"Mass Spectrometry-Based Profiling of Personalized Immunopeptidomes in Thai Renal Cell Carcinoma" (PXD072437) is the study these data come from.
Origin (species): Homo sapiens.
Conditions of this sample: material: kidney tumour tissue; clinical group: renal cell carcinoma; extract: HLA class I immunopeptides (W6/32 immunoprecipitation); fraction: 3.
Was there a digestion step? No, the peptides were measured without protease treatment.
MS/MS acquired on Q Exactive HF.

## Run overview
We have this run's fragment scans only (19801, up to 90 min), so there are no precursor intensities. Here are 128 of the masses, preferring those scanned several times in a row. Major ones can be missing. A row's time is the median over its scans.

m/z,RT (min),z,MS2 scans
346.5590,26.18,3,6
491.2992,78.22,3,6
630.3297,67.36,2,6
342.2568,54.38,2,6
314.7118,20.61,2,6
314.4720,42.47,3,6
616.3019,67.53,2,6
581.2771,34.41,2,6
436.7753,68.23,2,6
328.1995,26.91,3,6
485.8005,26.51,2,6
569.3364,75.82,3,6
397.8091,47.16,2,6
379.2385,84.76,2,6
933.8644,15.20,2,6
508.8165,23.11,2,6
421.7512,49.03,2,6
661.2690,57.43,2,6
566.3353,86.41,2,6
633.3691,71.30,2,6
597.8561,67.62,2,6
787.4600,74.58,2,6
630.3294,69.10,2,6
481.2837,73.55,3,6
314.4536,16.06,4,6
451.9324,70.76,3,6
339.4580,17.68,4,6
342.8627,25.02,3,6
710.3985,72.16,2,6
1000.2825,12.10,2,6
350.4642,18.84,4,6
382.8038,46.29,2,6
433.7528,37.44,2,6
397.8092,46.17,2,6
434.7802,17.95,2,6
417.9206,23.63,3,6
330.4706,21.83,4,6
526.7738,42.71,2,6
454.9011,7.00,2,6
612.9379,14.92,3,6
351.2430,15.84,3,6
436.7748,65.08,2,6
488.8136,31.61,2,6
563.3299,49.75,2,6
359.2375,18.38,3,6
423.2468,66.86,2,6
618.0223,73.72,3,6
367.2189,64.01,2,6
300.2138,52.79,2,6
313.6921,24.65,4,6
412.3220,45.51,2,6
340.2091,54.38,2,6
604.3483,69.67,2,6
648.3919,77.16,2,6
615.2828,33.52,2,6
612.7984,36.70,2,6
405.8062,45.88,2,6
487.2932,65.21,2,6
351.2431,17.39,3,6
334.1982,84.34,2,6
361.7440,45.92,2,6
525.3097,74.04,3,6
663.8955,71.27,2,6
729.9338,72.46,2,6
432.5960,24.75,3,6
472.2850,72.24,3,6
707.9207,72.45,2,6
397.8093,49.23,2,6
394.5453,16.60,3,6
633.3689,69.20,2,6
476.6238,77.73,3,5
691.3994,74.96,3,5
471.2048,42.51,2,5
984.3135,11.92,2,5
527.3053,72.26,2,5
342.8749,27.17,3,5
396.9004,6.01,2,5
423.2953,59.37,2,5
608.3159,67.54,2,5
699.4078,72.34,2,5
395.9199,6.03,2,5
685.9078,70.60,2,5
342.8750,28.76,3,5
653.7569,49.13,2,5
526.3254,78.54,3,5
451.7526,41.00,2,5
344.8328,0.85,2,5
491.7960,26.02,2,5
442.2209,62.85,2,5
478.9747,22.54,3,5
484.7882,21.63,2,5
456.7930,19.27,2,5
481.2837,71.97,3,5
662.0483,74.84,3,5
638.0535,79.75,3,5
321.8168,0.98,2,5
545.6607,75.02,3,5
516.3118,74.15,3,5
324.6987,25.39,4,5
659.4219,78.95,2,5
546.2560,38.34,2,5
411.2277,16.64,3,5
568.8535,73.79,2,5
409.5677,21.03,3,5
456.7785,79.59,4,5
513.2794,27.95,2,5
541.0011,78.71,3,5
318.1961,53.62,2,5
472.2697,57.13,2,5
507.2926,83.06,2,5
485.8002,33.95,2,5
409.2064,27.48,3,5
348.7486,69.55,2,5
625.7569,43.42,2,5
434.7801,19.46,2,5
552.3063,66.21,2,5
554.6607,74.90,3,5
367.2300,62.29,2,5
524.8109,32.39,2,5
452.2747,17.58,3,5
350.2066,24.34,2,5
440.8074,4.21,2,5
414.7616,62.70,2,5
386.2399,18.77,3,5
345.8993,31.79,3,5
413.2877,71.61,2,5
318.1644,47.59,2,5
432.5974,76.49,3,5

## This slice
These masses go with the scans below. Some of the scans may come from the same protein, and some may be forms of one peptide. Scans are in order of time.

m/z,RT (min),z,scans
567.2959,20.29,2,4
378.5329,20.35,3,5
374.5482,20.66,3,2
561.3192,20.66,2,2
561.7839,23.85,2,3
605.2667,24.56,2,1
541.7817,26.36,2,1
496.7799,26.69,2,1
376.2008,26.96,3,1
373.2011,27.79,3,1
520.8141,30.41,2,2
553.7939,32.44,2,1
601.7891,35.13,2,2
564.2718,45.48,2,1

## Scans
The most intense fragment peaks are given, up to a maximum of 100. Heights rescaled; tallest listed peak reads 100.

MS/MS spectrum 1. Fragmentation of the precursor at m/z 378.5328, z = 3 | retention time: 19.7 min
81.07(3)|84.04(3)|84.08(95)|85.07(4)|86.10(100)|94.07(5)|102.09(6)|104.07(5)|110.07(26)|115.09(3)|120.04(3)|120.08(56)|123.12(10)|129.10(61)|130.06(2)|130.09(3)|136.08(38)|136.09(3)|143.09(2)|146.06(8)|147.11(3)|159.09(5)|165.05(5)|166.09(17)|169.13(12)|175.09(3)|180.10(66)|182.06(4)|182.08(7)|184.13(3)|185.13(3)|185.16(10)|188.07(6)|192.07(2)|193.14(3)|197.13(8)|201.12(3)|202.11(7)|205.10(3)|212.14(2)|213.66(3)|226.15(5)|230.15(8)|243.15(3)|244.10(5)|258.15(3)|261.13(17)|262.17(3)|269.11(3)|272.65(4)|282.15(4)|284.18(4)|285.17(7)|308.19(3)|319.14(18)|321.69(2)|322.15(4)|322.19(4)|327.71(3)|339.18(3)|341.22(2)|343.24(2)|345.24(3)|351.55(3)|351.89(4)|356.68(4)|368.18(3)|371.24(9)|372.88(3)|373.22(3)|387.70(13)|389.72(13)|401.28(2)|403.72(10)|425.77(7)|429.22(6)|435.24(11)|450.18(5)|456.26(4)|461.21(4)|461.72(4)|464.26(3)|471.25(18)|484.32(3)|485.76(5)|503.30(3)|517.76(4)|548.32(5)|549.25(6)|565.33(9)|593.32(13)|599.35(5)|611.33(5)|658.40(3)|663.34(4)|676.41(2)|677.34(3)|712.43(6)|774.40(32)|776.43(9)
Suggested sequence: VLM(ox)PKVMHY
Certainty: 99%
From: Scavenger receptor class B member 1 (SCARB1, Q8WTV0)
Annotation: [(84.08, "immonium K-NH3"), (86.10, "immonium L/I"), (110.07, "immonium H"), (136.08, "immonium Y"), (182.08, "y1"), (185.16, "a2"), (319.14, "y2"), (339.18, "y5++"), (368.18, "internal VMH"), (387.70, "y6++"), (429.22, "y7-CH4SO++"), (450.18, "y3"), (456.26, "internal PKVM"), (461.21, "y7++"), (461.72, "y7++ 13C"), (485.76, "y8-CH4SO++"), (517.76, "y8++"), (549.25, "y4"), (593.32, "internal PKVMH"), (677.34, "y5"), (774.40, "y6")]

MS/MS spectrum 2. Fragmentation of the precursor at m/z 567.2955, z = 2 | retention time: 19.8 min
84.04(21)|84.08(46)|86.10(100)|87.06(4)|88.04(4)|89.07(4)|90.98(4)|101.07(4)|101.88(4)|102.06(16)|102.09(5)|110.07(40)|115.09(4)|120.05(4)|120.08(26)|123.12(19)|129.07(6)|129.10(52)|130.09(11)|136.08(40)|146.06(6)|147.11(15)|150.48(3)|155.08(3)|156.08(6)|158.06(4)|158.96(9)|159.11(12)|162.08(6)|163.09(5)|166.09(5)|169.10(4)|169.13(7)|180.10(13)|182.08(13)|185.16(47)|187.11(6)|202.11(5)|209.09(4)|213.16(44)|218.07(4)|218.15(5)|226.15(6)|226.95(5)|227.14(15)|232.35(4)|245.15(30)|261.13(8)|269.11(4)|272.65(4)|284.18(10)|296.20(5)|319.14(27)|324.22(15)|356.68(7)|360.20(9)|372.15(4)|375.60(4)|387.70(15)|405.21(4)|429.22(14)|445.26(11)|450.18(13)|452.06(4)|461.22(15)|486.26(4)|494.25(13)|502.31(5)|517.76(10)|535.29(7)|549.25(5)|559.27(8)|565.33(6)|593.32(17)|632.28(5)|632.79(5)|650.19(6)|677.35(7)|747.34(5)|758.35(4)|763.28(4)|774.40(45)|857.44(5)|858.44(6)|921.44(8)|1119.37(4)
Same neutral mass as scan 1, in a different charge state and at about the same time. The peaks in common include scan 1's y2, y3, y4, y5, y6, y6++, y7++ and y8++.
Suggested sequence: VLM(ox)PKVMHY
Certainty: 99%
From: Scavenger receptor class B member 1 (SCARB1, Q8WTV0)
Annotation: [(84.08, "immonium K-NH3"), (86.10, "immonium L/I"), (110.07, "immonium H"), (136.08, "immonium Y"), (182.08, "y1"), (185.16, "a2"), (213.16, "b2"), (226.15, "internal PK"), (261.13, "internal LM(ox)"), (269.11, "internal MH"), (296.20, "b3-CH4SO"), (319.14, "y2"), (360.20, "b3"), (387.70, "y6++"), (429.22, "y7-CH4SO++"), (450.18, "y3"), (461.22, "y7++"), (517.76, "y8++"), (535.29, "prec-CH4SO++"), (549.25, "y4"), (593.32, "internal PKVMH"), (677.35, "y5"), (774.40, "y6"), (857.44, "y7-CH4SO")]

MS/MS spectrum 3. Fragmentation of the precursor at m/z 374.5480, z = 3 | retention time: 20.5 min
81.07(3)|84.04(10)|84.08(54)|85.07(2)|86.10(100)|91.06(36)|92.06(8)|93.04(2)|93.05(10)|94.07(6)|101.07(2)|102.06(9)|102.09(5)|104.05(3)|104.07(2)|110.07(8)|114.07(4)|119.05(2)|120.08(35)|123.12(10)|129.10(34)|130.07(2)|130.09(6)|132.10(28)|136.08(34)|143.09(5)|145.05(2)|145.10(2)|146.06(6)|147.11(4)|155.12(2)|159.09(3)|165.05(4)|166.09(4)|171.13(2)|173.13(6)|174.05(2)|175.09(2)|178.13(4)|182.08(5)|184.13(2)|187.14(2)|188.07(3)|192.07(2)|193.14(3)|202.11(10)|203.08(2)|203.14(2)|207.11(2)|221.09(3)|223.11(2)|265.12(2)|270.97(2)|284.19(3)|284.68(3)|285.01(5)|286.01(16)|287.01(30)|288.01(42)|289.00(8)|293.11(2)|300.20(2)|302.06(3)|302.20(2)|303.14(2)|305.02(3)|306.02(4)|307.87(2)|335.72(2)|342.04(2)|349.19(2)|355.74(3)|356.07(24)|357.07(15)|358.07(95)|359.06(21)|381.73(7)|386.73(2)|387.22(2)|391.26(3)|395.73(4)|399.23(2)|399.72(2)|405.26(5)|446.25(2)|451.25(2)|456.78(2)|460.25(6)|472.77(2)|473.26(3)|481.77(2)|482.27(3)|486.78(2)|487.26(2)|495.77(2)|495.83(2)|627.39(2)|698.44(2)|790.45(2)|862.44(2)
Suggested sequence: KQRTLYEAL
Certainty: 90%
From: Nesprin-1 (SYNE1, Q8NF91)
Annotation: [(84.04, "immonium E-H2O"), (84.08, "immonium K-NH3"), (86.10, "immonium L/I"), (101.07, "immonium Q"), (102.06, "immonium E"), (120.08, "b2-H2O++"), (132.10, "y1"), (136.08, "immonium Y"), (203.14, "y2"), (386.73, "b6-H2O++"), (387.22, "b6-NH3++"), (395.73, "b6++"), (451.25, "b7-H2O++"), (460.25, "b7++"), (495.77, "b8++"), (627.39, "b5"), (790.45, "b6")]

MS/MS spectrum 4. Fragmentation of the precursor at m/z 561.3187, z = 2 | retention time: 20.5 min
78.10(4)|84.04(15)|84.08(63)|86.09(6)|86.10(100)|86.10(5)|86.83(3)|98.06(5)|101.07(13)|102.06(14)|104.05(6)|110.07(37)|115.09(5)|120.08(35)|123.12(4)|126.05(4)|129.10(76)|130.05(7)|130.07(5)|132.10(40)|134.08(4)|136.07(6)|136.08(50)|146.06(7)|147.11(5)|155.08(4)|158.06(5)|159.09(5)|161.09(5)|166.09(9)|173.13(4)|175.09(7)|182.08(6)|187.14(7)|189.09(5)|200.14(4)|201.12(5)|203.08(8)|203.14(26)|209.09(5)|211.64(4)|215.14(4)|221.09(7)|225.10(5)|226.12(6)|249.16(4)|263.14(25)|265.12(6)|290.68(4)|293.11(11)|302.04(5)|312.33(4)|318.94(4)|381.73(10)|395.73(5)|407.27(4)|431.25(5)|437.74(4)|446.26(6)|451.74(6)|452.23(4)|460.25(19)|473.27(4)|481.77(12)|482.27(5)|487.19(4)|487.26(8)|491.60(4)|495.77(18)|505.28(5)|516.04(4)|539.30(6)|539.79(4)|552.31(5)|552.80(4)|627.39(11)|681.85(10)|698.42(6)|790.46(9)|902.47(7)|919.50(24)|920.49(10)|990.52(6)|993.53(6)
The same neutral mass as scan 3, in a different charge state and at about the same time. The peaks in common include scan 3's b5, b6, b6++, b7++, b8++, y1 and y2.
Suggested sequence: KQRTLYEAL
Certainty: 98%
From: Nesprin-1 (SYNE1, Q8NF91)
Annotation: [(84.04, "immonium E-H2O"), (84.08, "immonium K-NH3"), (86.10, "immonium L/I"), (101.07, "immonium Q"), (102.06, "immonium E"), (132.10, "y1"), (136.08, "immonium Y"), (203.14, "y2"), (395.73, "b6++"), (451.74, "b7-NH3++"), (452.23, "b7-NH3++ 13C"), (460.25, "b7++"), (487.26, "b8-NH3++"), (495.77, "b8++"), (552.31, "prec-H2O++"), (552.80, "prec-NH3++"), (627.39, "b5"), (790.46, "b6"), (902.47, "b7-NH3"), (919.50, "b7"), (920.49, "b7 13C"), (990.52, "b8"), (993.53, "y8")]

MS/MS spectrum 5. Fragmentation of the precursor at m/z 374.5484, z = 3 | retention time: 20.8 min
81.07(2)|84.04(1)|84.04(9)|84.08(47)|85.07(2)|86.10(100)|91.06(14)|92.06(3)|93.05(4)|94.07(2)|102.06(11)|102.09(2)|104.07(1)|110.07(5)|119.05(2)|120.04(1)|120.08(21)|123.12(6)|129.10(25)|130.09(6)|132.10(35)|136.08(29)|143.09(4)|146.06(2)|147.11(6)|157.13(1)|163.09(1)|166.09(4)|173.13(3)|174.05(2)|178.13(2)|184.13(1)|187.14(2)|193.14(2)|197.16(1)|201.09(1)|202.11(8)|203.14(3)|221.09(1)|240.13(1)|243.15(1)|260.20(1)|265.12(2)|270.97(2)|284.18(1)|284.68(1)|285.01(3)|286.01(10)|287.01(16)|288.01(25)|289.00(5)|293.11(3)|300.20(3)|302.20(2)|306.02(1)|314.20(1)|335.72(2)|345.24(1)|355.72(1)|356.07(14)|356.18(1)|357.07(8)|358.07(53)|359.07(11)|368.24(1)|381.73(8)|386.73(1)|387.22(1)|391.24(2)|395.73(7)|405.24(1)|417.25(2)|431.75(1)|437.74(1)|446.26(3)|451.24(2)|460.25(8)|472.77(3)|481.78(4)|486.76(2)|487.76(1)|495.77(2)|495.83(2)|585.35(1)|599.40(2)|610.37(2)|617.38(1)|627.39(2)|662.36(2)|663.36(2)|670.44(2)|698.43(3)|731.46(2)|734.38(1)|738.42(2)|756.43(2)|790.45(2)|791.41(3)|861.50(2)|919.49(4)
The same neutral mass as scan 4, in a different charge state and at about the same time. The peaks in common include scan 4's b5, b6, b6++, b7, b7++, b8++, y1 and y2.
Suggested sequence: KQRTLYEAL
Certainty: 95%
From: Nesprin-1 (SYNE1, Q8NF91)
Annotation: [(84.04, "immonium E-H2O"), (84.08, "immonium K-NH3"), (86.10, "immonium L/I"), (102.06, "immonium E"), (120.08, "b2-H2O++"), (132.10, "y1"), (136.08, "immonium Y"), (203.14, "y2"), (240.13, "b2-NH3"), (314.20, "b5++"), (386.73, "b6-H2O++"), (387.22, "b6-NH3++"), (395.73, "b6++"), (451.24, "b7-H2O++"), (460.25, "b7++"), (486.76, "b8-H2O++"), (495.77, "b8++"), (599.40, "a5"), (610.37, "b5-NH3"), (627.39, "b5"), (790.45, "b6"), (919.49, "b7")]

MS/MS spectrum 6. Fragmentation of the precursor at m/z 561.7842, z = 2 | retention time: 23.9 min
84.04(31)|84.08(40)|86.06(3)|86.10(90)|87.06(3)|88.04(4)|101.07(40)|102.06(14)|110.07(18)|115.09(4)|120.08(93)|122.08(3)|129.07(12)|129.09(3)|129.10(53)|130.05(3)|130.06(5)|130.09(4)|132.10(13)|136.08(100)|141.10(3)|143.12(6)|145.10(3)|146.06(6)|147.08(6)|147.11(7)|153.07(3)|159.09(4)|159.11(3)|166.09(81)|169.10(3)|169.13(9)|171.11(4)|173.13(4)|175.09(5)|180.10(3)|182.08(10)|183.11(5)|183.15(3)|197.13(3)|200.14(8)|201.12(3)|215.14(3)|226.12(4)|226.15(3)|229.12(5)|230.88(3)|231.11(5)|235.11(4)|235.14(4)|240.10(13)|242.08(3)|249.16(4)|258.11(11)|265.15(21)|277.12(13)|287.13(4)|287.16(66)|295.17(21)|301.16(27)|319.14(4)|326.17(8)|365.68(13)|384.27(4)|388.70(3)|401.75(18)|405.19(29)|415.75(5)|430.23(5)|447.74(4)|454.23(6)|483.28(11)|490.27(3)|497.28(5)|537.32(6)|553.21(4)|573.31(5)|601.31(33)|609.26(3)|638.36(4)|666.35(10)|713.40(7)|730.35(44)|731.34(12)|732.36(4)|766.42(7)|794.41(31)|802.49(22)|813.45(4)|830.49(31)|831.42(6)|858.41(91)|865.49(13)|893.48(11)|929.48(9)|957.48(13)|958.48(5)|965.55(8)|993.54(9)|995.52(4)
Suggested sequence: RTM(ox)PVEQVF
Certainty: 99%
From: Receptor-type tyrosine-protein phosphatase F (PTPRF, P10586)
Annotation: [(84.04, "immonium E-H2O"), (101.07, "immonium Q"), (102.06, "immonium E"), (120.08, "immonium F"), (166.09, "y1"), (265.15, "y2"), (301.16, "b5++"), (326.17, "internal PVE"), (365.68, "b6++"), (405.19, "b3"), (454.23, "internal PVEQ"), (537.32, "b5-CH4SO"), (573.31, "a5"), (601.31, "b5"), (666.35, "b6-CH4SO"), (730.35, "b6"), (794.41, "b7-CH4SO"), (858.41, "b7"), (893.48, "b8-CH4SO"), (929.48, "a8"), (957.48, "b8"), (958.48, "b8 13C")]

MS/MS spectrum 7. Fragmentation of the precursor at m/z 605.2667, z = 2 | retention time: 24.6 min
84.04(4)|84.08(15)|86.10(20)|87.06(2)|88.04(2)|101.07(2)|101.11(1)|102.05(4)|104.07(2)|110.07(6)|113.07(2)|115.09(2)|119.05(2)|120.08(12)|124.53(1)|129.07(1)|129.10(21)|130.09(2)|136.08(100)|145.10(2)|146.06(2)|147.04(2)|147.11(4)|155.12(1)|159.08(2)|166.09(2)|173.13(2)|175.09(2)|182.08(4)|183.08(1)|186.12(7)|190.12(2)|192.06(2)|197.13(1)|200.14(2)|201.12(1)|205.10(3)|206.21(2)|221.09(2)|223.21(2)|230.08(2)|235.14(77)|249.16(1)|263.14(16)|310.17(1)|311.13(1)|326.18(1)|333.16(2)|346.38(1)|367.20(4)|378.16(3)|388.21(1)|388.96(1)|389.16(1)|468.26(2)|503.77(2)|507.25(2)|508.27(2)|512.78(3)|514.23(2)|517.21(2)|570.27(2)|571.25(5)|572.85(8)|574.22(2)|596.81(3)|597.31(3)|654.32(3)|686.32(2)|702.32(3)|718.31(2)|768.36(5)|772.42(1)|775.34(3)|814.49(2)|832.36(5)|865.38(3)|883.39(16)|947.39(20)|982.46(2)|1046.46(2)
Suggested sequence: YVDGGFGM(ox)GKY
Certainty: 99%
From: Amine oxidase [copper-containing] 3 (AOC3, Q16853)
Annotation: [(84.08, "immonium K-NH3"), (88.04, "immonium D"), (101.11, "immonium K"), (120.08, "immonium F"), (136.08, "immonium Y"), (182.08, "y1"), (186.12, "internal GK"), (205.10, "internal GF"), (230.08, "internal DGG"), (235.14, "a2"), (263.14, "b2"), (310.17, "y2"), (333.16, "internal M(ox)GK"), (367.20, "y3"), (378.16, "b3"), (507.25, "y5-CH4SO"), (514.23, "y4"), (571.25, "y5"), (654.32, "y6-CH4SO"), (718.31, "y6"), (768.36, "y8-CH4SO"), (775.34, "y7"), (832.36, "y8"), (883.39, "y9-CH4SO"), (947.39, "y9"), (982.46, "y10-CH4SO"), (1046.46, "y10")]

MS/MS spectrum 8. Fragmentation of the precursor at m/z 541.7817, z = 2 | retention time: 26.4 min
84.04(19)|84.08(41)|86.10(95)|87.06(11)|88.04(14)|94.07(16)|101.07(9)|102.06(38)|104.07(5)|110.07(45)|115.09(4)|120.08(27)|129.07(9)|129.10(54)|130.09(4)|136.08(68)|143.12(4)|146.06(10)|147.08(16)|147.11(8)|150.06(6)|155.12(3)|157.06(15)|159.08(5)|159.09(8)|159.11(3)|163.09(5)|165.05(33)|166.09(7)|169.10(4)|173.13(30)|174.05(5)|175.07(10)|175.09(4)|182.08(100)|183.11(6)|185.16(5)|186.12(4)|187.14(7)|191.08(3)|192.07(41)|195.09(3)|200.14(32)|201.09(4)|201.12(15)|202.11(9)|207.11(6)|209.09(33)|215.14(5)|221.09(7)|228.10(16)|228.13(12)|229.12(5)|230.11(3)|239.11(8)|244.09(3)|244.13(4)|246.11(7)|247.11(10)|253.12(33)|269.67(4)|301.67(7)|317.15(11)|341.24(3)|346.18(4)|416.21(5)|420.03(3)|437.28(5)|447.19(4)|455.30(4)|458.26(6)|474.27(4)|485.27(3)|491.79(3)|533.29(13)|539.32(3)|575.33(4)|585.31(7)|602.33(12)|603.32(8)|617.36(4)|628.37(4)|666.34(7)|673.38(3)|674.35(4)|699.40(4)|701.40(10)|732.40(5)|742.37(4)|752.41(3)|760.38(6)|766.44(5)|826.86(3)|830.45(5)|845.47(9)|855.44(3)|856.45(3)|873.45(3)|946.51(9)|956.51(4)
Suggested sequence: NLKVM(ox)VEAY
Certainty: 99%
From: Macrophage colony-stimulating factor 1 receptor (CSF1R, P07333)
Annotation: [(84.04, "immonium E-H2O"), (84.08, "immonium K-NH3"), (86.10, "immonium L/I"), (87.06, "a1"), (102.06, "immonium E"), (136.08, "immonium Y"), (182.08, "y1"), (200.14, "a2"), (228.13, "b2"), (253.12, "y2"), (301.67, "b5++"), (346.18, "internal VM(ox)V"), (437.28, "b4-H2O"), (447.19, "internal M(ox)VEA"), (455.30, "b4"), (474.27, "internal KVM(ox)V"), (585.31, "b5-NH3"), (602.33, "b5"), (701.40, "b6"), (766.44, "b7-CH4SO"), (830.45, "b7"), (855.44, "y7")]

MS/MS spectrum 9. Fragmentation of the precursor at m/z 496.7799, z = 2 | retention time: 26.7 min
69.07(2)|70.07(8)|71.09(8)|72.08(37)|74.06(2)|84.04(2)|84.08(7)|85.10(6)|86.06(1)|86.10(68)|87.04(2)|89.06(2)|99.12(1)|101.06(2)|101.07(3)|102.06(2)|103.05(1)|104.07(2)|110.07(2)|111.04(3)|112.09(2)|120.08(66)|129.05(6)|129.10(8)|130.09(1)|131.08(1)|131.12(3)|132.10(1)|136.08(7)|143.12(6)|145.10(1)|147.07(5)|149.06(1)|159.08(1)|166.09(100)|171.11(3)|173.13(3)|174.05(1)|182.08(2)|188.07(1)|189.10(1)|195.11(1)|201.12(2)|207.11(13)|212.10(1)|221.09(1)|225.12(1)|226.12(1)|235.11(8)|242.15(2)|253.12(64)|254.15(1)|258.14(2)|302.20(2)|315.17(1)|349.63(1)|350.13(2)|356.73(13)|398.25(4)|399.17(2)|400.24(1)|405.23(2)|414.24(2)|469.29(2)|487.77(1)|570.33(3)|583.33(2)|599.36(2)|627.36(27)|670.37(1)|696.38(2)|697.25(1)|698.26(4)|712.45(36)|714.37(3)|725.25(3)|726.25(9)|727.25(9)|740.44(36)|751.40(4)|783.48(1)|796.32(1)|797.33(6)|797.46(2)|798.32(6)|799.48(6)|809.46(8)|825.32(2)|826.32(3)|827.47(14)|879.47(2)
Suggested sequence: LQRATGISF
Certainty: 99%
From: Splicing factor 3B subunit 3 (SF3B3, Q15393)
Annotation: [(74.06, "immonium T"), (84.04, "immonium Q-NH3"), (86.10, "immonium L/I"), (101.07, "immonium Q"), (112.09, "immonium R-NH3"), (120.08, "immonium F"), (131.08, "internal TG-CO"), (143.12, "internal GI-CO"), (159.08, "internal TG"), (166.09, "y1"), (171.11, "internal GI"), (173.13, "internal IS-CO"), (201.12, "internal IS"), (225.12, "b2-NH3"), (235.11, "y2-H2O"), (242.15, "b2"), (253.12, "y2"), (258.14, "internal GIS"), (398.25, "b3"), (405.23, "b8-H2O++"), (414.24, "b8++"), (469.29, "b4"), (487.77, "prec-H2O++"), (570.33, "b5"), (599.36, "a6"), (627.36, "b6"), (712.45, "a7"), (740.44, "b7"), (751.40, "y7"), (799.48, "a8"), (809.46, "b8-H2O"), (827.47, "b8"), (879.47, "y8")]

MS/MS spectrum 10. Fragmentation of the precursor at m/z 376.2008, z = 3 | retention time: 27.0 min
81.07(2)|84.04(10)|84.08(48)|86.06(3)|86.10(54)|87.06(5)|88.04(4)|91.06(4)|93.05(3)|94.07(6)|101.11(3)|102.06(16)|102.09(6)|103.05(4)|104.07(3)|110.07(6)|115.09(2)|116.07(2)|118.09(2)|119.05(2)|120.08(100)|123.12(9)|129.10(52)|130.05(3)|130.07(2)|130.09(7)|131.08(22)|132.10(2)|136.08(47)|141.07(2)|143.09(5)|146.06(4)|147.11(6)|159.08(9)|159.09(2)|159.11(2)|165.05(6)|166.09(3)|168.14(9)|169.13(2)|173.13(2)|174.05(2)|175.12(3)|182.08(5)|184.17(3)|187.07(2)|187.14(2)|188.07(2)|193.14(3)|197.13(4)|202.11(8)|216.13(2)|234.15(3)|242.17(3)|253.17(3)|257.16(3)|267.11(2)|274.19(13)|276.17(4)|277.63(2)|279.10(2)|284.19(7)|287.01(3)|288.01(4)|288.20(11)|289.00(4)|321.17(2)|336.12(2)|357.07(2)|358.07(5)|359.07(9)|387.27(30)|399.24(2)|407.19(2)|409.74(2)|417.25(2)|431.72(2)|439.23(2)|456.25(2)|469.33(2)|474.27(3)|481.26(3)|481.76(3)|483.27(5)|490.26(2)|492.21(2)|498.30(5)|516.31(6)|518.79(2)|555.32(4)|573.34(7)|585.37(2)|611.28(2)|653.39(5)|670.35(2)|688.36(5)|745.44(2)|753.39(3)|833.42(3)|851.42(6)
Suggested sequence: FKYDGEIRV
Certainty: 99%
From: FYN-binding protein 1 (FYB1, O15117)
Annotation: [(84.04, "immonium E-H2O"), (84.08, "immonium K-NH3"), (86.10, "immonium L/I"), (88.04, "immonium D"), (101.11, "immonium K"), (102.06, "immonium E"), (118.09, "y1"), (120.08, "immonium F"), (136.08, "immonium Y"), (159.08, "internal GE-CO"), (187.07, "internal GE"), (257.16, "y2-NH3"), (274.19, "y2"), (276.17, "b2"), (277.63, "b4++"), (279.10, "internal YD"), (336.12, "internal YDG"), (387.27, "y3"), (399.24, "internal EIR"), (407.19, "internal KYD"), (439.23, "b3"), (456.25, "internal GEIR"), (481.26, "y8-H2O++"), (481.76, "y8-H2O++ 13C"), (490.26, "y8++"), (498.30, "y4-H2O"), (516.31, "y4"), (555.32, "y5-H2O"), (573.34, "y5"), (611.28, "b5"), (670.35, "y6-H2O"), (688.36, "y6"), (833.42, "y7-H2O"), (851.42, "y7")]

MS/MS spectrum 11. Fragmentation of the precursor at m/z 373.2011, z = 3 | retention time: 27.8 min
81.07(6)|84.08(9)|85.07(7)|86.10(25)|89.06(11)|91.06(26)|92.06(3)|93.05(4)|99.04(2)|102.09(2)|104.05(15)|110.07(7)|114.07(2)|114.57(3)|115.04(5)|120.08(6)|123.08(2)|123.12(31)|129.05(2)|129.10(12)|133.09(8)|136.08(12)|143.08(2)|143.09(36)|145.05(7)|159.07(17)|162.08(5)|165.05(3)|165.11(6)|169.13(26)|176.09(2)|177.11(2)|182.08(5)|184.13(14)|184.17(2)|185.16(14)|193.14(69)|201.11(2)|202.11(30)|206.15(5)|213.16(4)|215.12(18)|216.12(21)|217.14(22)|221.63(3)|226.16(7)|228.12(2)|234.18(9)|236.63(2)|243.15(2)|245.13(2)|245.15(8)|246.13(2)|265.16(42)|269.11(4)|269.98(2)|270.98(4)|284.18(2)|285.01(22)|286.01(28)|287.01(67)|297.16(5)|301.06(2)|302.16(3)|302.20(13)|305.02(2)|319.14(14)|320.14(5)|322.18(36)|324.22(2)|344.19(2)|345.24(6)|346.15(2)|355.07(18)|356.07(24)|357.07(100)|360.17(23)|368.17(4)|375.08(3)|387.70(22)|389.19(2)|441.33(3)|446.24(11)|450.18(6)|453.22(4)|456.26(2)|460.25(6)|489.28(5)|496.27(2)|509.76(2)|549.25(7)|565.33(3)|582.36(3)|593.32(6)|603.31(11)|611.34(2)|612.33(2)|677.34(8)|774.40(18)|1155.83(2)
Relative to scan 2, this peptide measures about 15.99 Da lighter. The peaks in common include that scan's b2, y1, y2, y3, y4, y5, y6 and y6++. Moved by the same mass, divided by the ion's charge: scan 2's y7++ to 453.22, y8++ to 509.76.
Suggested sequence: VLMPKVMHY
Certainty: 99%
From: Scavenger receptor class B member 1 (SCARB1, Q8WTV0)
Annotation: [(84.08, "immonium K-NH3"), (86.10, "immonium L/I"), (104.05, "immonium M"), (110.07, "immonium H"), (136.08, "immonium Y"), (182.08, "y1"), (185.16, "a2"), (213.16, "b2"), (319.14, "y2"), (387.70, "y6++"), (450.18, "y3"), (453.22, "y7++"), (509.76, "y8++"), (549.25, "y4"), (677.34, "y5"), (774.40, "y6")]

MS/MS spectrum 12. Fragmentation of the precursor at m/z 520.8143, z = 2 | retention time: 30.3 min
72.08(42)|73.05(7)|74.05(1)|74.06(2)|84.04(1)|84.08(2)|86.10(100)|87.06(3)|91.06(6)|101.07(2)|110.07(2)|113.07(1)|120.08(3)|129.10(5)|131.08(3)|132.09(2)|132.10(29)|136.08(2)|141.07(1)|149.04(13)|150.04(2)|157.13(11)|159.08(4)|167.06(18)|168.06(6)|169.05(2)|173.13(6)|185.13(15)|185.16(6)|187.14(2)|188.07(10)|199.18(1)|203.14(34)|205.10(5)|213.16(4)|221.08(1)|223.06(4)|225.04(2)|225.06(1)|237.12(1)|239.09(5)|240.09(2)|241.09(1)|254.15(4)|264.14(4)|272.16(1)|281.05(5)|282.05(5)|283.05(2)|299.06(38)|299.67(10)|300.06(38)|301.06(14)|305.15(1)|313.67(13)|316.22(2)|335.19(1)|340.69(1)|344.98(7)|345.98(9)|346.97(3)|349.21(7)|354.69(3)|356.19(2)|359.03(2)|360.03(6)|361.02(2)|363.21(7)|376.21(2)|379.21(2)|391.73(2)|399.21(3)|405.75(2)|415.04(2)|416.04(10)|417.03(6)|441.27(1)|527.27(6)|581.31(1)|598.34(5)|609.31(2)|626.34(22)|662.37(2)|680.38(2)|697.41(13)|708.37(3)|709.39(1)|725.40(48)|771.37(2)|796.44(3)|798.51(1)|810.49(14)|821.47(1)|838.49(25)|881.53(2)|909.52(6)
Suggested sequence: NQRQVVIAL
Certainty: 99%
From: Splicing factor 3B subunit 3 (SF3B3, Q15393)
Annotation: [(72.08, "immonium V"), (84.04, "immonium Q-NH3"), (86.10, "immonium L/I"), (87.06, "a1"), (101.07, "immonium Q"), (132.10, "y1"), (185.13, "y2-H2O"), (185.16, "internal VI-CO"), (203.14, "y2"), (213.16, "internal VI"), (264.14, "b4++"), (305.15, "b5-NH3++"), (313.67, "b5++"), (316.22, "y3"), (354.69, "b6-NH3++"), (363.21, "b6++"), (399.21, "b3"), (527.27, "b4"), (598.34, "a5"), (609.31, "b5-NH3"), (626.34, "b5"), (697.41, "a6"), (708.37, "b6-NH3"), (725.40, "b6"), (798.51, "y7"), (810.49, "a7"), (838.49, "b7"), (881.53, "a8"), (909.52, "b8")]

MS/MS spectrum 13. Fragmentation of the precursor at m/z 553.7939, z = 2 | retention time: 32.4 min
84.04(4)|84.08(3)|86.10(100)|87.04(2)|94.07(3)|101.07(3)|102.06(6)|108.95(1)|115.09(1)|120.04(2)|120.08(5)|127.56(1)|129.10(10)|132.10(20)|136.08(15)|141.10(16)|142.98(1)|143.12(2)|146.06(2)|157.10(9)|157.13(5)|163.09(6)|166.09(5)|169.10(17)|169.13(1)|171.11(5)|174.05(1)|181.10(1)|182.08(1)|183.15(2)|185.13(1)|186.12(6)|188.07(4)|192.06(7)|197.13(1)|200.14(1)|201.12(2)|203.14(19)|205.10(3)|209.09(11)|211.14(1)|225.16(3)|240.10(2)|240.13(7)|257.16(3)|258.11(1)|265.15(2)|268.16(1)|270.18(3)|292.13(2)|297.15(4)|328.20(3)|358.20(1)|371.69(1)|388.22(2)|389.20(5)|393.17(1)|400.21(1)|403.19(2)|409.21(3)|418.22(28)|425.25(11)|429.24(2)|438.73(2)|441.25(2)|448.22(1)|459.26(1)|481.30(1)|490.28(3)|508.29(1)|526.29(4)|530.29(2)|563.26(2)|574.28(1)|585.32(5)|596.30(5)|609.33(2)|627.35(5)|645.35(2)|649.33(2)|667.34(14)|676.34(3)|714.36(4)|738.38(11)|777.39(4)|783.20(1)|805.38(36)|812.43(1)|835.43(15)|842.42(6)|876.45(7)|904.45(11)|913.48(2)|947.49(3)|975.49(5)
Suggested sequence: YQRDLEVAL
Certainty: 90%
From: RAD51-associated protein 1 (RAD51AP1, Q96B01)
Annotation: [(84.04, "immonium E-H2O"), (86.10, "immonium L/I"), (101.07, "immonium Q"), (102.06, "immonium E"), (132.10, "y1"), (136.08, "immonium Y"), (185.13, "y2-H2O"), (203.14, "y2"), (292.13, "b2"), (403.19, "b6++"), (448.22, "b3"), (563.26, "b4"), (676.34, "b5"), (777.39, "a6"), (805.38, "b6"), (876.45, "a7"), (904.45, "b7"), (947.49, "a8"), (975.49, "b8")]

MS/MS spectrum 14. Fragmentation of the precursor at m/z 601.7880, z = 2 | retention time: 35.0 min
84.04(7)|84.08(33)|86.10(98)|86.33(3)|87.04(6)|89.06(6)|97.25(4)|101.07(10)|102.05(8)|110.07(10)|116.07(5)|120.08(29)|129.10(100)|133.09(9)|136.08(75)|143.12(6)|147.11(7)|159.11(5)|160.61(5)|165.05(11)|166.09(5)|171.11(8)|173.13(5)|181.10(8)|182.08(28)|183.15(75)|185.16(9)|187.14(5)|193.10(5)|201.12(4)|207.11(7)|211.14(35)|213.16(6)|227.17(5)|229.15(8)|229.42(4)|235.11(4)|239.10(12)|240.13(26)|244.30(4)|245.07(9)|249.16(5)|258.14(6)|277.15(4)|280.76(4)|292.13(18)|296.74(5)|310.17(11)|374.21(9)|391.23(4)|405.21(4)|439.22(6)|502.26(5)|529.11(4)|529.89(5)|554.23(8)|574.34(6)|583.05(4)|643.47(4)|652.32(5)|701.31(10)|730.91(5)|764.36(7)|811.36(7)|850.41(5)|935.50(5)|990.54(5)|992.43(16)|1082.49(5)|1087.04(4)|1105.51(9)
Suggested sequence: PLYQFDEKY
Certainty: 99%
From: Myeloid-associated differentiation marker (MYADM, Q96S97)
Annotation: [(84.04, "immonium E-H2O"), (84.08, "immonium K-NH3"), (86.10, "immonium L/I"), (101.07, "immonium Q"), (102.05, "immonium E"), (120.08, "immonium F"), (136.08, "immonium Y"), (182.08, "y1"), (183.15, "a2"), (211.14, "b2"), (240.13, "internal EK-H2O"), (245.07, "internal DE"), (249.16, "internal LY-CO"), (258.14, "internal EK"), (277.15, "internal LY"), (292.13, "internal YQ"), (310.17, "y2"), (374.21, "b3"), (405.21, "internal LYQ"), (439.22, "y3"), (502.26, "b4"), (701.31, "y5"), (764.36, "b6"), (811.36, "y6-H2O"), (992.43, "y7"), (1105.51, "y8")]

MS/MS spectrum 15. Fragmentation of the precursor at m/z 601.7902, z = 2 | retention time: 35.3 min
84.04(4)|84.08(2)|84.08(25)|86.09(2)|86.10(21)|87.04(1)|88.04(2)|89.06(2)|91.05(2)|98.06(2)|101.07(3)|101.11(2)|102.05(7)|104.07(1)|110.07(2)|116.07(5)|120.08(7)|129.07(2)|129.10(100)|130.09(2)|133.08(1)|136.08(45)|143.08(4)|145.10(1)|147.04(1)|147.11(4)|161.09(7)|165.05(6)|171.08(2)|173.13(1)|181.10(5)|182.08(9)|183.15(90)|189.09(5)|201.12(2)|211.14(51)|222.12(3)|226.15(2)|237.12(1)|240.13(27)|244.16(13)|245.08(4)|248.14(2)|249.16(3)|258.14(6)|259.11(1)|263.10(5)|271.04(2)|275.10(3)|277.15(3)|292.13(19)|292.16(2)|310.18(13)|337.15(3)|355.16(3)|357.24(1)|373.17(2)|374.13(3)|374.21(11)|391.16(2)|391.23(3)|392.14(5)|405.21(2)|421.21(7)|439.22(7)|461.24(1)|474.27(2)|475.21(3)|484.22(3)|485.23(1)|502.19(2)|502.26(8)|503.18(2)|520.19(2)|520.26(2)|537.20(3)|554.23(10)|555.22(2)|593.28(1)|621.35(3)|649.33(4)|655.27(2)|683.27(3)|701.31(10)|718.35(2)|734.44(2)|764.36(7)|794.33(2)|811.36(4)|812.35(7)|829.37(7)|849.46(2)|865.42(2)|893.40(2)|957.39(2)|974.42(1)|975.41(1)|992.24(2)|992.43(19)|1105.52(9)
Same precursor as scan 14 and at about the same time. Recurring here: that scan's b4, b6, y1, y2, y3, y5, y7 and y8.
Suggested sequence: PLYQFDEKY
Certainty: 99%
From: Myeloid-associated differentiation marker (MYADM, Q96S97)
Annotation: [(84.04, "immonium E-H2O"), (84.08, "immonium K-NH3"), (86.10, "immonium L/I"), (88.04, "immonium D"), (101.07, "immonium Q"), (101.11, "immonium K"), (102.05, "immonium E"), (120.08, "immonium F"), (136.08, "immonium Y"), (182.08, "y1"), (183.15, "a2"), (211.14, "b2"), (240.13, "internal EK-H2O"), (245.08, "internal DE"), (249.16, "internal LY-CO"), (258.14, "internal EK"), (263.10, "internal FD"), (277.15, "internal LY"), (292.13, "internal YQ"), (292.16, "y2-H2O"), (310.18, "y2"), (355.16, "internal DEK-H2O"), (373.17, "internal DEK"), (374.13, "internal FDE-H2O"), (374.21, "b3"), (391.16, "internal QFD"), (392.14, "internal FDE"), (405.21, "internal LYQ"), (421.21, "y3-H2O"), (439.22, "y3"), (474.27, "a4"), (502.26, "b4"), (593.28, "prec-NH3++"), (649.33, "b5"), (701.31, "y5"), (764.36, "b6"), (811.36, "y6-H2O"), (812.35, "y6-NH3"), (829.37, "y6"), (865.42, "a7"), (893.40, "b7"), (974.42, "y7-H2O"), (975.41, "y7-NH3"), (992.43, "y7"), (1105.52, "y8")]

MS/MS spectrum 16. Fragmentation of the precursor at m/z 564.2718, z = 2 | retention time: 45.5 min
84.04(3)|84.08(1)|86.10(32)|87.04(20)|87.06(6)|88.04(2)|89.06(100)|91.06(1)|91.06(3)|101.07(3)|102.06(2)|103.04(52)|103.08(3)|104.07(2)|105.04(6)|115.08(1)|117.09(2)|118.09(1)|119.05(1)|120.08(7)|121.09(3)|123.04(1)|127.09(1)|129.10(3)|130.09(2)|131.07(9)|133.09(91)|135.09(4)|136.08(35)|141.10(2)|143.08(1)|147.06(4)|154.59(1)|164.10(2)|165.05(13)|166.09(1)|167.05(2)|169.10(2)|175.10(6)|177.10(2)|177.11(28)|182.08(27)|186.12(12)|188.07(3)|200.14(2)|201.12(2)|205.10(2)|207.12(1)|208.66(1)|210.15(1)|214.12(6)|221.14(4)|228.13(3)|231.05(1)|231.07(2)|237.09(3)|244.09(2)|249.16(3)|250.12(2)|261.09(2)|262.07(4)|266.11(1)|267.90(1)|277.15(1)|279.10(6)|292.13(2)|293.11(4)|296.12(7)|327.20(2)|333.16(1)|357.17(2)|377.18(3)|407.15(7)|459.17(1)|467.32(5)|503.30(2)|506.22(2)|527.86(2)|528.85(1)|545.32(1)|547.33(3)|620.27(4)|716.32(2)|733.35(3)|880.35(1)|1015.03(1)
Suggested sequence: NVYENIVNY
Certainty: 95%
From: Laminin subunit alpha-4 (LAMA4, Q16363)
Annotation: [(84.04, "immonium E-H2O"), (86.10, "immonium L/I"), (87.06, "a1"), (102.06, "immonium E"), (136.08, "immonium Y"), (182.08, "y1"), (186.12, "a2"), (214.12, "b2"), (279.10, "y2-NH3"), (296.12, "y2"), (327.20, "internal NIV"), (357.17, "internal ENI"), (377.18, "b3"), (407.15, "internal YEN"), (506.22, "b4"), (620.27, "b5"), (716.32, "b6-NH3"), (733.35, "b6")]

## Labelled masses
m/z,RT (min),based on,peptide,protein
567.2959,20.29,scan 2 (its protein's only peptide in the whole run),VLM(ox)PKVMHY,SCARB1 (rests on one peptide)
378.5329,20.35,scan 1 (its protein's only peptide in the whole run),VLM(ox)PKVMHY,SCARB1 (rests on one peptide)
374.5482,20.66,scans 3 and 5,KQRTLYEAL,SYNE1
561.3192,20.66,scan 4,KQRTLYEAL,SYNE1
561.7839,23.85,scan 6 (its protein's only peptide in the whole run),RTM(ox)PVEQVF,PTPRF (rests on one peptide)
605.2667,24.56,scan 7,YVDGGFGM(ox)GKY,AOC3
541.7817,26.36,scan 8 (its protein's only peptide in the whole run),NLKVM(ox)VEAY,CSF1R (rests on one peptide)
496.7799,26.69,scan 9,LQRATGISF,SF3B3
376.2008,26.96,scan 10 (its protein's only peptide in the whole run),FKYDGEIRV,FYB1 (rests on one peptide)
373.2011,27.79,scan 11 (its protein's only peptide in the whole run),VLMPKVMHY,SCARB1 (rests on one peptide)
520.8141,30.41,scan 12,NQRQVVIAL,SF3B3
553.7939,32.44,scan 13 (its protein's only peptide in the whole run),YQRDLEVAL,RAD51AP1 (rests on one peptide)
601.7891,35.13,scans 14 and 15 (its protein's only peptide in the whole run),PLYQFDEKY,MYADM (rests on one peptide)
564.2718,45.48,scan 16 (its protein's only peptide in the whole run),NVYENIVNY,LAMA4 (rests on one peptide)

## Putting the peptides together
- Scans 9 and 12: 2 peptides of Splicing factor 3B subunit 3 (SF3B3, Q15393). These scans cover residues 8-16 and 550-558 of its 1217 residues.